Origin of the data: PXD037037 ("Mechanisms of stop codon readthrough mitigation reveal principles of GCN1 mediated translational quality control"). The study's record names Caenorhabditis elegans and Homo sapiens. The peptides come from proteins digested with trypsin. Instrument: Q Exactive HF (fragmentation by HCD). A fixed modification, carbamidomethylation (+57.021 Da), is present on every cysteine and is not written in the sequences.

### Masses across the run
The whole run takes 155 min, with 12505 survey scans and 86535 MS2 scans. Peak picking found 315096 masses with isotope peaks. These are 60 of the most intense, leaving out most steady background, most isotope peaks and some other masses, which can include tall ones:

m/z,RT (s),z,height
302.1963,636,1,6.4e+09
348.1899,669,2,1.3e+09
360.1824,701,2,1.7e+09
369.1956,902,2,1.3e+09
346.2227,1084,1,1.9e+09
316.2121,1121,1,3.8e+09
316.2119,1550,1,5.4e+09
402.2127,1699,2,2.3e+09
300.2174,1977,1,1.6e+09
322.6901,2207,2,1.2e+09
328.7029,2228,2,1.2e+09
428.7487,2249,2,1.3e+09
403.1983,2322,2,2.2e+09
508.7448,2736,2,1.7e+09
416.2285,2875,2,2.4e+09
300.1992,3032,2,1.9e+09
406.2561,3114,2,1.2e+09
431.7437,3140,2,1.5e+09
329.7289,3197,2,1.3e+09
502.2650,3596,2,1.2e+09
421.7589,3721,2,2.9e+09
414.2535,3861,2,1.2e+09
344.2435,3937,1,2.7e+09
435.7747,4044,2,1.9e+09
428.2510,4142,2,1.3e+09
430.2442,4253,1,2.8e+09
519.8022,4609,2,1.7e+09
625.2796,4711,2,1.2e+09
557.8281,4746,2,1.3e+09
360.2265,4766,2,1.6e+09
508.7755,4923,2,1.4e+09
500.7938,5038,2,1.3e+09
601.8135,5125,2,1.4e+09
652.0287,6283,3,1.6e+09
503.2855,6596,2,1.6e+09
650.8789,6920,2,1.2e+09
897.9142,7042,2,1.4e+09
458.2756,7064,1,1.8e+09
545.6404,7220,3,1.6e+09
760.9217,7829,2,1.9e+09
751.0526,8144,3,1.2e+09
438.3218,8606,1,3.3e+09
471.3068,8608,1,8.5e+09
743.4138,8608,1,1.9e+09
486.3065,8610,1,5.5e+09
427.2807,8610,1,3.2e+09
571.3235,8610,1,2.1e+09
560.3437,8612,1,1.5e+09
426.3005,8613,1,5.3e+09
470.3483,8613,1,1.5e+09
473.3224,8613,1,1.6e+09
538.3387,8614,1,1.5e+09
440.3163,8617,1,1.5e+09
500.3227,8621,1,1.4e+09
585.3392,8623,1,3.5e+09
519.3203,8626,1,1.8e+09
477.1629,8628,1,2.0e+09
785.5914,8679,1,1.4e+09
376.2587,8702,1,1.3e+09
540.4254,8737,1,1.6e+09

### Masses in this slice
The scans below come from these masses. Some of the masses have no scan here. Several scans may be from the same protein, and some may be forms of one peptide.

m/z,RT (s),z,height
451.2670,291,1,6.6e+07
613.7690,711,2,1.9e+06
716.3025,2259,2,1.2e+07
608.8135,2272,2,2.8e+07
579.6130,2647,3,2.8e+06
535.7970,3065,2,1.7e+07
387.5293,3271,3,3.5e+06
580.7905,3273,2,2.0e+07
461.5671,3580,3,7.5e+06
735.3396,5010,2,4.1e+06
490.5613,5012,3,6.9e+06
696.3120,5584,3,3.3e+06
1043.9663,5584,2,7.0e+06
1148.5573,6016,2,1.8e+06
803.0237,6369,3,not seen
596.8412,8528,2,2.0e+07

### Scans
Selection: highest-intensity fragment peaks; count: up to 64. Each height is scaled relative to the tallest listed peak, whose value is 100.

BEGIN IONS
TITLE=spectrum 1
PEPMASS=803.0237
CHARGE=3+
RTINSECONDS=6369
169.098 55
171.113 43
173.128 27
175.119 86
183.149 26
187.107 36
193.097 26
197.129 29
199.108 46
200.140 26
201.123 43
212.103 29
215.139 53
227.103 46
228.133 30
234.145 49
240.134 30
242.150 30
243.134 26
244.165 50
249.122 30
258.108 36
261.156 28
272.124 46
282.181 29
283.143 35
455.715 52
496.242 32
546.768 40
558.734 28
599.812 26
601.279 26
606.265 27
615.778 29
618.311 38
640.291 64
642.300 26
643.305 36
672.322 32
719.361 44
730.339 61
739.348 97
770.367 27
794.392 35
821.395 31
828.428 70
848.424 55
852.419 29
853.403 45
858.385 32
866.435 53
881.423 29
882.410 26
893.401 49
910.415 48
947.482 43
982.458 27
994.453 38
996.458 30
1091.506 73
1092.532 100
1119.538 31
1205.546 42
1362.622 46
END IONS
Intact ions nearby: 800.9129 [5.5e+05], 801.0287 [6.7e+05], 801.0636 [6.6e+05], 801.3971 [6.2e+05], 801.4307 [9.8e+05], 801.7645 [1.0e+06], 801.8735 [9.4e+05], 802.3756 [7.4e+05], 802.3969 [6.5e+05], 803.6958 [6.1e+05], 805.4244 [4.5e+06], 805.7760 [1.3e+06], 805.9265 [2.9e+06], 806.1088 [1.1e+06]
Peptide: HVAGM(+15.99)QVNGYENPTYSFFDSK
Confidence in the match: fairly high
Explained peaks: 739.35: b7, 1091.51: y9, 640.29: b6, 730.34: y6, 455.72: b9^2, 893.40: y7, 234.15: y2, 910.42: b9, 853.40: b8, 1205.55: y10, 994.45: y8, 643.31: y5, 496.24: y4, 228.13: internal VAG

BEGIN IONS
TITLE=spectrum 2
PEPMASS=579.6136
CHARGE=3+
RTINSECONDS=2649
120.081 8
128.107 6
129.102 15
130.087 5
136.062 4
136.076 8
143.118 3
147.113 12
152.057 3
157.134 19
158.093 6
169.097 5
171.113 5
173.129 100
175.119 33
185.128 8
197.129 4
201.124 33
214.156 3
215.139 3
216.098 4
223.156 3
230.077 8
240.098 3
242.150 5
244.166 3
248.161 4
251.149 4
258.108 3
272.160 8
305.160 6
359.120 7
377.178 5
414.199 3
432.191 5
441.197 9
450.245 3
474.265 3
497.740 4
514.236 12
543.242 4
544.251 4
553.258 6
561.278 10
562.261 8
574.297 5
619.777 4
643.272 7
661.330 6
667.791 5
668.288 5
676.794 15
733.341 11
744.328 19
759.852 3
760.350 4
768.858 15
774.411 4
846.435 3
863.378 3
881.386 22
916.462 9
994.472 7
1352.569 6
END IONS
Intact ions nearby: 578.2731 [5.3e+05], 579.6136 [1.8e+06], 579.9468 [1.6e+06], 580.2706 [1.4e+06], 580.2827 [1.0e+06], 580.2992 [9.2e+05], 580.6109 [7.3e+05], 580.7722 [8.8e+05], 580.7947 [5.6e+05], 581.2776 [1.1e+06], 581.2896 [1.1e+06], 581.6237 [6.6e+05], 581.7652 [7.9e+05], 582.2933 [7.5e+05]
Peptide: TVAINDELHTEHSDR
Confidence in the match: high
Explained peaks: 173.13: a2, 201.12: b2, 175.12: y1, 881.39: y7, 157.13: internal AI-28, 744.33: y6, 676.79: y11^2, 768.86: y13^2, 514.24: y4, 733.34: y12^2, 441.20: y7^2, 272.16: b3, 562.26: y9^2, 185.13: internal AI, 230.08: internal ND, 359.12: internal NDE, 994.47: y8, 1352.57: y11, 553.26: y9-18^2, 158.09: y1-17, 377.18: y3, 668.29: y11-17^2, 667.79: y11-18^2, 432.19: y7-18^2, 171.11: internal VA, 497.74: y8^2, 619.78: y10^2, 760.35: y13-17^2, 251.15: internal LH, 143.12: internal VA-28, 244.17: a3, 863.38: y7-18, 414.20: internal AIND, 223.16: internal LH-28, 759.85: y13-18^2

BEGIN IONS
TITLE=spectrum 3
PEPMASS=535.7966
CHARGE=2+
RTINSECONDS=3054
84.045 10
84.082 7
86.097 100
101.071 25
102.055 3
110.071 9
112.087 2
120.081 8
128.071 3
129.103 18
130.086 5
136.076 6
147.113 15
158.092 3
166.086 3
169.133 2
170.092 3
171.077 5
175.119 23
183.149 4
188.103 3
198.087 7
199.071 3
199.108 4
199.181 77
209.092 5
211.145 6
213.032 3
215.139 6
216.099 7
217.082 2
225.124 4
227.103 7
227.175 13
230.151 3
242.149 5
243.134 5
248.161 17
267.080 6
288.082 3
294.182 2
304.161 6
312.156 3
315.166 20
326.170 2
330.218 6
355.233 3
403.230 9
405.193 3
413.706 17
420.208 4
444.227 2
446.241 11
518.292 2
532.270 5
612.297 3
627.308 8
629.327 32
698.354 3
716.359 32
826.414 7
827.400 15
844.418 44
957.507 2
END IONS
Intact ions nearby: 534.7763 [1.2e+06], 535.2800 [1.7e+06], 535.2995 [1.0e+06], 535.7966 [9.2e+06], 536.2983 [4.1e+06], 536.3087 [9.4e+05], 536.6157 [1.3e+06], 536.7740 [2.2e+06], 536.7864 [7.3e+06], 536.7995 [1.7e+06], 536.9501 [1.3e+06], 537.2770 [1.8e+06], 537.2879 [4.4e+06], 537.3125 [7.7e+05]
Peptide: LIQSPEVER
Confidence in the match: high
Explained peaks: 86.10: Imm-L/I, 199.18: a2, 844.42: y7, 716.36: y6, 629.33: y5, 101.07: Imm-Q, 175.12: y1, 315.17: y5^2, 413.71: y7-18^2, 827.40: y7-17, 227.18: b2, 84.05: Imm-E-18, 403.23: y3, 826.41: y7-18, 227.10: internal PE, 216.10: internal QS, 198.09: internal QS-18, 304.16: y2, 532.27: y4, 242.15: internal IQ, 209.09: internal PE-18, 199.11: internal PE-28, 102.06: Imm-E, 355.23: b3, 188.10: internal QS-28, 158.09: y1-17, 698.35: y6-18, 612.30: y5-17, 112.09: Imm-R-17, 326.17: internal PEV, 957.51: y8

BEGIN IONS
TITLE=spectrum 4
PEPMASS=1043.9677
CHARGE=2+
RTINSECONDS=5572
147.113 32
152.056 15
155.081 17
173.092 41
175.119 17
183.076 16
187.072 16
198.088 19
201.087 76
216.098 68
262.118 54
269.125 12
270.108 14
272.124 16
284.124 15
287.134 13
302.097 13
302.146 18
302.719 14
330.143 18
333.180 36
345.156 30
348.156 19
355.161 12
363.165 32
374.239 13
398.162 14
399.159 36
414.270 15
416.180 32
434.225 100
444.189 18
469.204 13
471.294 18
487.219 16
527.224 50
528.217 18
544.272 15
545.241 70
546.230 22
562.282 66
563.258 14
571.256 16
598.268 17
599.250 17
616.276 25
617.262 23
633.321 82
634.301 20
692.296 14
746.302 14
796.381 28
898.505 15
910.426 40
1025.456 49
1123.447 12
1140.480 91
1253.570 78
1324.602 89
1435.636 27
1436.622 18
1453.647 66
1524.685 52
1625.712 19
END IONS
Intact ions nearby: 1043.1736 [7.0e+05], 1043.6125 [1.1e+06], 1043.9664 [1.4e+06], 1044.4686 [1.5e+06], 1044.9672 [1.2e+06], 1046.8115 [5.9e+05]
Peptide: EAFNTAEALDDNYAQTGEK
Confidence in the match: high
Explained peaks: 434.23: y4, 1140.48: y10, 1324.60: y12, 633.32: y6, 1253.57: y11, 201.09: b2, 545.24: b5-18, 216.10: internal NT, 1453.65: y13, 562.28: y5, 262.12: internal FN, 1524.69: y14, 1025.46: y9, 173.09: a2, 910.43: y8, 333.18: y3, 147.11: y1, 416.18: internal NTAE, 363.17: internal FNT, 345.16: internal FNT-18, 796.38: y7, 1435.64: y13-18, 616.28: b6-18, 617.26: b6-17, 198.09: internal NT-18, 348.16: b3, 330.14: b3-18, 444.19: b4-18, 272.12: internal AEA, 183.08: b2-18, 187.07: internal GE, 544.27: y5-18, 746.30: b7-17, 287.13: internal NTA, 1123.45: y10-17, 269.13: internal NTA-18

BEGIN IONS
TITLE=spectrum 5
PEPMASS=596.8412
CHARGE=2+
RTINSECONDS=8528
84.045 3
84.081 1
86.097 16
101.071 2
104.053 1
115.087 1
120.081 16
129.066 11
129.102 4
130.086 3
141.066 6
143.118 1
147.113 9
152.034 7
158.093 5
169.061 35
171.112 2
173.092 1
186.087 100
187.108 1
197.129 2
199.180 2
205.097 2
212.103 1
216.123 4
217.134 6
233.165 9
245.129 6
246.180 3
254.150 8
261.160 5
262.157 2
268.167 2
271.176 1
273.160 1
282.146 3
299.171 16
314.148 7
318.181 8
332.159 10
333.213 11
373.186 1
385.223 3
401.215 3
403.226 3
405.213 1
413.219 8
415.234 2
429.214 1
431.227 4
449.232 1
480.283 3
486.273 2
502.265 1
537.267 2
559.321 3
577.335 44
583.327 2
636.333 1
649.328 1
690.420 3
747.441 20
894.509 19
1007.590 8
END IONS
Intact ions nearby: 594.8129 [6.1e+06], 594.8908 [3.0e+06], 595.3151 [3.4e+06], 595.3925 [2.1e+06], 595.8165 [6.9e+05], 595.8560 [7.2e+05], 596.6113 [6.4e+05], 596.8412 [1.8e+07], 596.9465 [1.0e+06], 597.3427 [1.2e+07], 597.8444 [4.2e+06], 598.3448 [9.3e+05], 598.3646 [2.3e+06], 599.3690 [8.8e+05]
Peptide: GQLFGLPFSVK
Confidence in the match: high
Explained peaks: 186.09: b2, 577.34: y5, 169.06: b2-17, 747.44: y7, 894.51: y8, 86.10: Imm-L/I, 120.08: Imm-F, 299.17: b3, 333.21: y3, 332.16: internal PFS, 233.17: internal LF-28, 147.11: y1, 1007.59: y9, 318.18: internal LFG, 314.15: internal PFS-18, 217.13: internal PF-28, 245.13: internal PF, 261.16: internal LF, 158.09: a2, 129.10: y1-18, 431.23: internal PFSV, 246.18: y2, 690.42: y6, 282.15: b3-17, 559.32: y5-18, 84.05: Imm-Q-17, 480.28: y4, 130.09: y1-17, 101.07: Imm-Q, 415.23: internal FGLP, 205.10: internal FG, 171.11: internal GL, 268.17: internal GLP, 84.08: Imm-K-17, 143.12: internal GL-28, 429.21: b4-17, 271.18: a3, 187.11: internal SV

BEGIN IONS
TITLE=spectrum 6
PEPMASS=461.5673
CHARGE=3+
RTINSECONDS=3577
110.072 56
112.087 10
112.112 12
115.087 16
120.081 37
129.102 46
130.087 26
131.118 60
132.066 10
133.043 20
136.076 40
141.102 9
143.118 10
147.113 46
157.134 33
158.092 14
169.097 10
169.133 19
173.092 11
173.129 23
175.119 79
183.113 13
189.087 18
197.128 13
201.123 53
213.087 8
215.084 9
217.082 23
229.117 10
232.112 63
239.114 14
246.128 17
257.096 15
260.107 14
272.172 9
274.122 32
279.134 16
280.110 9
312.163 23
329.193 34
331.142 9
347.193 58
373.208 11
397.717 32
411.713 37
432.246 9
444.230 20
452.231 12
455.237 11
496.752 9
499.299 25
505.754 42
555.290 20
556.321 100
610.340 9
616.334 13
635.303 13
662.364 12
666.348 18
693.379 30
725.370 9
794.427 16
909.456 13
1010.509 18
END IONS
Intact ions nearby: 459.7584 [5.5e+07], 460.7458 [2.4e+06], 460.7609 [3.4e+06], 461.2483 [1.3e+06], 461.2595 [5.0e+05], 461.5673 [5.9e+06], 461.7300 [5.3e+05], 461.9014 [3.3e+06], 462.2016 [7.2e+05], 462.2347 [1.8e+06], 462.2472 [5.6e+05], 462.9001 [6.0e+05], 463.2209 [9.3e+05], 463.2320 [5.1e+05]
Peptide: LCVTDTHGGLPGR
Confidence in the match: high
Explained peaks: 556.32: y6, 175.12: y1, 232.11: internal CV-28, 347.19: y7^2, 110.07: Imm-H, 201.12: internal VT, 505.75: y10^2, 329.19: y3, 397.72: y8^2, 274.12: b2, 693.38: y7, 499.30: y5, 217.08: internal TD, 312.16: y3-17, 173.13: internal VT-28, 555.29: y11^2, 133.04: Imm-C(cam), 189.09: internal TD-28, 1010.51: y10, 246.13: a2, 794.43: y8, 239.11: internal TH, 260.11: internal CV, 158.09: y1-17, 183.11: internal VT-18, 909.46: y9, 635.30: y12^2, 112.09: Imm-R-17, 496.75: y10-18^2

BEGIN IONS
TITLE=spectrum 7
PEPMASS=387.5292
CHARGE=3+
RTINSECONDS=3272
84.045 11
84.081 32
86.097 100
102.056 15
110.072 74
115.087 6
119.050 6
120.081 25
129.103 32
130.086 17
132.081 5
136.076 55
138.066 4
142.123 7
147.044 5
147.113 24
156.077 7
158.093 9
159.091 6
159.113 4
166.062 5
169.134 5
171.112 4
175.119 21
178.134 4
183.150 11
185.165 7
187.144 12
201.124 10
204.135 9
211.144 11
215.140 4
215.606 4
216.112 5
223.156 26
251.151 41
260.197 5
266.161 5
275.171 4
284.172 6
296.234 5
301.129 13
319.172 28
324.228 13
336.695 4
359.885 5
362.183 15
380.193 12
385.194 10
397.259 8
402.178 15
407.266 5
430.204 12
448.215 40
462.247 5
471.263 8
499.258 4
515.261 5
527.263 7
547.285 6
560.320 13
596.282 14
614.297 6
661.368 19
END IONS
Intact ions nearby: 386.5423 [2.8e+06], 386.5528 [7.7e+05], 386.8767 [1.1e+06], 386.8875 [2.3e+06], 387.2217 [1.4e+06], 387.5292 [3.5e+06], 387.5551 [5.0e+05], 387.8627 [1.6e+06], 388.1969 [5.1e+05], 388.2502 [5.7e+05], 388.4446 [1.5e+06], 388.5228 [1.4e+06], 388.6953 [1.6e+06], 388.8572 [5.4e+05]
Peptide: HIEFSVEGSR
Confidence in the match: high
Explained peaks: 86.10: Imm-L/I, 110.07: Imm-H, 251.15: b2, 448.22: y4, 319.17: y3, 223.16: a2, 120.08: Imm-F, 175.12: y1, 102.06: Imm-E, 362.18: b3-18, 596.28: b5-18, 380.19: b3, 430.20: y4-18, 84.05: Imm-E-18, 158.09: y1-17, 527.26: b4, 614.30: b5, 547.29: y5, 215.61: y4-18^2

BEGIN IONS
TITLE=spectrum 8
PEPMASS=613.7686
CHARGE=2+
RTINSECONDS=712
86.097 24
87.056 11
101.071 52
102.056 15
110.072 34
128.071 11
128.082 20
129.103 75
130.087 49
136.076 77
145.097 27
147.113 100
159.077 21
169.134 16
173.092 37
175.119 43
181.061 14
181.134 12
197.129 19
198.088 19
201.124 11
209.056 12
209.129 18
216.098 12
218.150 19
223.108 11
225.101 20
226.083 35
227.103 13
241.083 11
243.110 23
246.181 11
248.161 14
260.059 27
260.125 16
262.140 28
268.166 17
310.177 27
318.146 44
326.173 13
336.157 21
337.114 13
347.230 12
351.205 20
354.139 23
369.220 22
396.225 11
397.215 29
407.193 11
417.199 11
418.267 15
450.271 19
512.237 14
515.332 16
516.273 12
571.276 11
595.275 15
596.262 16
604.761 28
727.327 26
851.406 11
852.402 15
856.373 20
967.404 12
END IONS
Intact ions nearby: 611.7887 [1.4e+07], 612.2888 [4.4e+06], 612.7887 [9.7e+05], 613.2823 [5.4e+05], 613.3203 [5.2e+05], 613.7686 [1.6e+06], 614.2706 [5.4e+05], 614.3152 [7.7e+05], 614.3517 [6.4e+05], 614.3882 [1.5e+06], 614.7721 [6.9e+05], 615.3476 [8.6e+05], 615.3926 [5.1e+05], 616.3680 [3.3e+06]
Peptide: QNQENTDSYK
Confidence in the match: high
Explained peaks: 147.11: y1, 136.08: Imm-Y, 129.10: y1-18, 101.07: a1, 130.09: y1-17, 226.08: b2-17, 604.76: parent-18^2, 310.18: y2, 727.33: y6, 354.14: b3-17, 243.11: b2, 856.37: y7, 225.10: b2-18, 596.26: y5-17, 595.28: y5-18, 102.06: Imm-E, 512.24: y4, 967.40: y8-17, 87.06: Imm-N

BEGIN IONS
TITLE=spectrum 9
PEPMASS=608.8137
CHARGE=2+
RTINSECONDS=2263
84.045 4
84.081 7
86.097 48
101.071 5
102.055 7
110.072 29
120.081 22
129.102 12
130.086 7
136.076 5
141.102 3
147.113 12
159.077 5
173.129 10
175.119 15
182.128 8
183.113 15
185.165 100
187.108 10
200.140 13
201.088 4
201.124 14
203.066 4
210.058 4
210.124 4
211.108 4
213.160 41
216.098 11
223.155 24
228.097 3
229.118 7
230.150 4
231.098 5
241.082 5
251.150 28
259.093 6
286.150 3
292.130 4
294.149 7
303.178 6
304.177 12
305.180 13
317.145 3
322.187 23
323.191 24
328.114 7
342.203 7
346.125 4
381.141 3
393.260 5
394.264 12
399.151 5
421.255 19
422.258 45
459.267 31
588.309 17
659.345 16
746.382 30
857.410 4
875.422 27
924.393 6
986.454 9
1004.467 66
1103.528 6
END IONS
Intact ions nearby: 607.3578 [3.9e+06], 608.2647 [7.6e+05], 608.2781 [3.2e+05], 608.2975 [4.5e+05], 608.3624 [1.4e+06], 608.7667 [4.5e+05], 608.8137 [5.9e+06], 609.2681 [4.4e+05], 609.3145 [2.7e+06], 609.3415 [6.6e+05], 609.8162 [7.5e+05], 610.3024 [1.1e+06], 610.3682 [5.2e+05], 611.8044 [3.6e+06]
Peptide: LVEESAEGVQR
Confidence in the match: high
Explained peaks: 185.17: a2, 1004.47: y9, 86.10: Imm-L/I, 213.16: b2, 459.27: y4, 746.38: y7, 875.42: y8, 588.31: y5, 659.35: y6, 175.12: y1, 201.12: internal VE-28, 986.45: y9-18, 229.12: internal VE, 102.06: Imm-E, 328.11: internal EES-18, 342.20: b3, 259.09: internal EE, 303.18: y2, 1103.53: y10, 241.08: internal EE-18, 231.10: internal EE-28, 101.07: Imm-Q, 159.08: internal SA, 211.11: internal VE-18, 857.41: y8-18, 84.05: Imm-E-18, 346.13: internal EES, 201.09: internal AE, 286.15: y2-17

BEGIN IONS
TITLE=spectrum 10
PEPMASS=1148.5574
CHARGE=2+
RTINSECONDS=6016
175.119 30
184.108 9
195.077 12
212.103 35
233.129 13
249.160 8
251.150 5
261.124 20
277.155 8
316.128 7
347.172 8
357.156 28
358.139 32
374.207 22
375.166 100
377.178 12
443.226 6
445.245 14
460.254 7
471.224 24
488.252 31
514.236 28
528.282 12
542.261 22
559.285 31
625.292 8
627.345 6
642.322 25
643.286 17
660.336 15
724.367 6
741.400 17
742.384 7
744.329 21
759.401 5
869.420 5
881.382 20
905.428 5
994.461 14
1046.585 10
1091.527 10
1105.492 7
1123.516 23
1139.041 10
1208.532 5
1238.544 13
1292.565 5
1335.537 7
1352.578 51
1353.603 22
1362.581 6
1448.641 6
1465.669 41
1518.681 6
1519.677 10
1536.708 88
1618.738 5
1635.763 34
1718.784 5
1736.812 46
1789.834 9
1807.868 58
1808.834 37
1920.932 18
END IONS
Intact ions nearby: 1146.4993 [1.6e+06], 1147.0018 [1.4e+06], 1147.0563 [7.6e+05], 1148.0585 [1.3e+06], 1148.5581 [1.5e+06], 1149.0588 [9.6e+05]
Peptide: NPYLATVAINDELHTEHSDR picked at isotope +1
Confidence in the match: high
Explained peaks: 375.17: b3, 1536.71: y13, 1807.87: y16, 1352.58: y11, 1736.81: y15, 1465.67: y12, 212.10: b2, 1635.76: y14, 358.14: b3-17, 488.25: b4, 559.29: b5, 175.12: y1, 514.24: y4, 357.16: b3-18, 642.32: b6-18, 471.22: b4-17, 1123.52: y9, 374.21: internal PYL, 542.26: b5-17, 744.33: y6, 881.38: y7, 261.12: internal PY, 1920.93: y17, 643.29: y5, 741.40: b7-18, 660.34: b6, 445.25: internal PYLA, 994.46: y8, 233.13: internal PY-28, 1238.54: y10, 377.18: y3, 195.08: b2-17, 1139.04: parent-18^2, 1519.68: y13-17, 184.11: a2, 1789.83: y16-18, 347.17: a3, 249.16: internal YL-28, 277.16: internal YL, 1335.54: y11-17, 1105.49: y9-18, 742.38: b7-17, 460.25: a4, 1518.68: y13-18, 1448.64: y12-17, 1718.78: y15-18, 1618.74: y14-17, 251.15: internal LH, 759.40: b7

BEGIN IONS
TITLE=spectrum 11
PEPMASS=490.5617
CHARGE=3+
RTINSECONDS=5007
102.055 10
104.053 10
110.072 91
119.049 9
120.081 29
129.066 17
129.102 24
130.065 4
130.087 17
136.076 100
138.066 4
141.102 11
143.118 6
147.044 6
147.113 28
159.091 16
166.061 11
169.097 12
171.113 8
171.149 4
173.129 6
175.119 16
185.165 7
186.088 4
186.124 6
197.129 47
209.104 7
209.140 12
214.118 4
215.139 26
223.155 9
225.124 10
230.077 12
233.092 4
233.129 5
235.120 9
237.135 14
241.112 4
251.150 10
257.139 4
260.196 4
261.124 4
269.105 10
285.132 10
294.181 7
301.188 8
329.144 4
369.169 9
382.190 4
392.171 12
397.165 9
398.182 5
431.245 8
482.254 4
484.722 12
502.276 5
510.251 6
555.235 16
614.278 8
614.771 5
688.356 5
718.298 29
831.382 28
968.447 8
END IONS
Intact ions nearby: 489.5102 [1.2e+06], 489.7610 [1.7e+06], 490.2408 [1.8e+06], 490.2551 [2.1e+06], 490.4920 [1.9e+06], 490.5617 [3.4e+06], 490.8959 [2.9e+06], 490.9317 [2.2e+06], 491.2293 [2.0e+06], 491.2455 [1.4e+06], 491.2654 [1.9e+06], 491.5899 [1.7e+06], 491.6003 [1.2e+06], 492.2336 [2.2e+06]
Peptide: EIGAMHLYYGCR
Confidence in the match: high
Explained peaks: 136.08: Imm-Y, 110.07: Imm-H, 718.30: y5, 831.38: y6, 215.14: a2, 129.07: internal GA, 555.24: y4, 175.12: y1, 392.17: y3, 484.72: y7^2, 269.11: internal MH, 251.15: internal HL, 104.05: Imm-M, 225.12: b2-18, 102.06: a1, 397.17: internal GAMH, 223.16: internal HL-28, 968.45: y7, 614.28: y10^2, 171.11: internal IG, 143.12: internal IG-28, 382.19: internal MHL, 241.11: internal MH-28

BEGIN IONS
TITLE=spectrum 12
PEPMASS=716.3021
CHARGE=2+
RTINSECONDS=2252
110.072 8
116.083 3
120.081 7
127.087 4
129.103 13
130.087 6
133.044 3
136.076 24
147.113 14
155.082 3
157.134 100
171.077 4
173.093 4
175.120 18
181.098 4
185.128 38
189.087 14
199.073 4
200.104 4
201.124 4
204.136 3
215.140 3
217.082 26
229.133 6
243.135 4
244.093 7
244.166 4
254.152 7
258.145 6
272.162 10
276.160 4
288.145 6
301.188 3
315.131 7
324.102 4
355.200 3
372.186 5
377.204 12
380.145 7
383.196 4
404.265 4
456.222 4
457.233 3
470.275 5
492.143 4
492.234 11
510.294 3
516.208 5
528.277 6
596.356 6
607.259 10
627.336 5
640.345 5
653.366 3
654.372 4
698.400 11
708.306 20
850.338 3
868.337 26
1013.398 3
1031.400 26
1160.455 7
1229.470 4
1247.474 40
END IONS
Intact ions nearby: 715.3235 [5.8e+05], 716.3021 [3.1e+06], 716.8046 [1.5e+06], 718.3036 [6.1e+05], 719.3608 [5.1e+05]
Peptide: AISEYCTDDTEK
Confidence in the match: high
Explained peaks: 157.13: a2, 1247.47: y10, 185.13: b2, 868.34: y7, 1031.40: y8, 217.08: internal SE, 136.08: Imm-Y, 708.31: y6, 189.09: internal SE-28, 147.11: y1, 129.10: y1-18, 377.20: y3, 492.23: y4, 272.16: b3, 607.26: y5, 254.15: b3-18, 1160.46: y9, 380.15: internal SEY, 130.09: y1-17, 258.15: y2-18, 516.21: y8^2, 201.12: internal IS, 324.10: internal YC, 1229.47: y10-18, 276.16: y2, 244.17: a3, 199.07: internal SE-18, 492.14: internal CTDD, 383.20: b4-18, 133.04: Imm-C(cam), 850.34: y7-18, 1013.40: y8-18

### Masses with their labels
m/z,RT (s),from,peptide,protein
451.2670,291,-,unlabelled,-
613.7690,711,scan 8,QNQENTDSYK,faah-4
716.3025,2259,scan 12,AISEYCTDDTEK,emb-8
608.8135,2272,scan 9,LVEESAEGVQR,faah-4
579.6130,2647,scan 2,TVAINDELHTEHSDR,emb-8
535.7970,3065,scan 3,LIQSPEVER,apl-1
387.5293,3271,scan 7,HIEFSVEGSR,emb-8
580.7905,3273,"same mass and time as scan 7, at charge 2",HIEFSVEGSR,emb-8
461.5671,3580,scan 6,LCVTDTHGGLPGR,faah-4
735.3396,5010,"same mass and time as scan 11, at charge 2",EIGAMHLYYGCR,emb-8
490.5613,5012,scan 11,EIGAMHLYYGCR,emb-8
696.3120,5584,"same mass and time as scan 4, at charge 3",EAFNTAEALDDNYAQTGEK,faah-4
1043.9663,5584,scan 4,EAFNTAEALDDNYAQTGEK,faah-4
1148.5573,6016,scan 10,NPYLATVAINDELHTEHSDR picked at isotope +1,emb-8
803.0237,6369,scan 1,HVAGM(+15.99)QVNGYENPTYSFFDSK,apl-1
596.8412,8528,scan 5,GQLFGLPFSVK,faah-4

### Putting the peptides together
- Scans 1 and 3: 2 peptides of Amyloid-beta-like protein (apl-1, Q10651). These scans cover residues 606-614 and 665-685 of its 686 residues.
- Scans 2, 7, 10, 11 and 12: 5 peptides of NADPH--cytochrome P450 reductase (emb-8, Q09590). These scans cover residues 271-290, 294-303, 380-391 and 541-552 of its 662 residues.
- Scans 4, 5, 6, 8 and 9: 5 peptides of Monoglyceride lipase faah-4 (faah-4, Q9U217). These scans cover residues 136-165, 284-296, 480-489 and 602-612 of its 647 residues.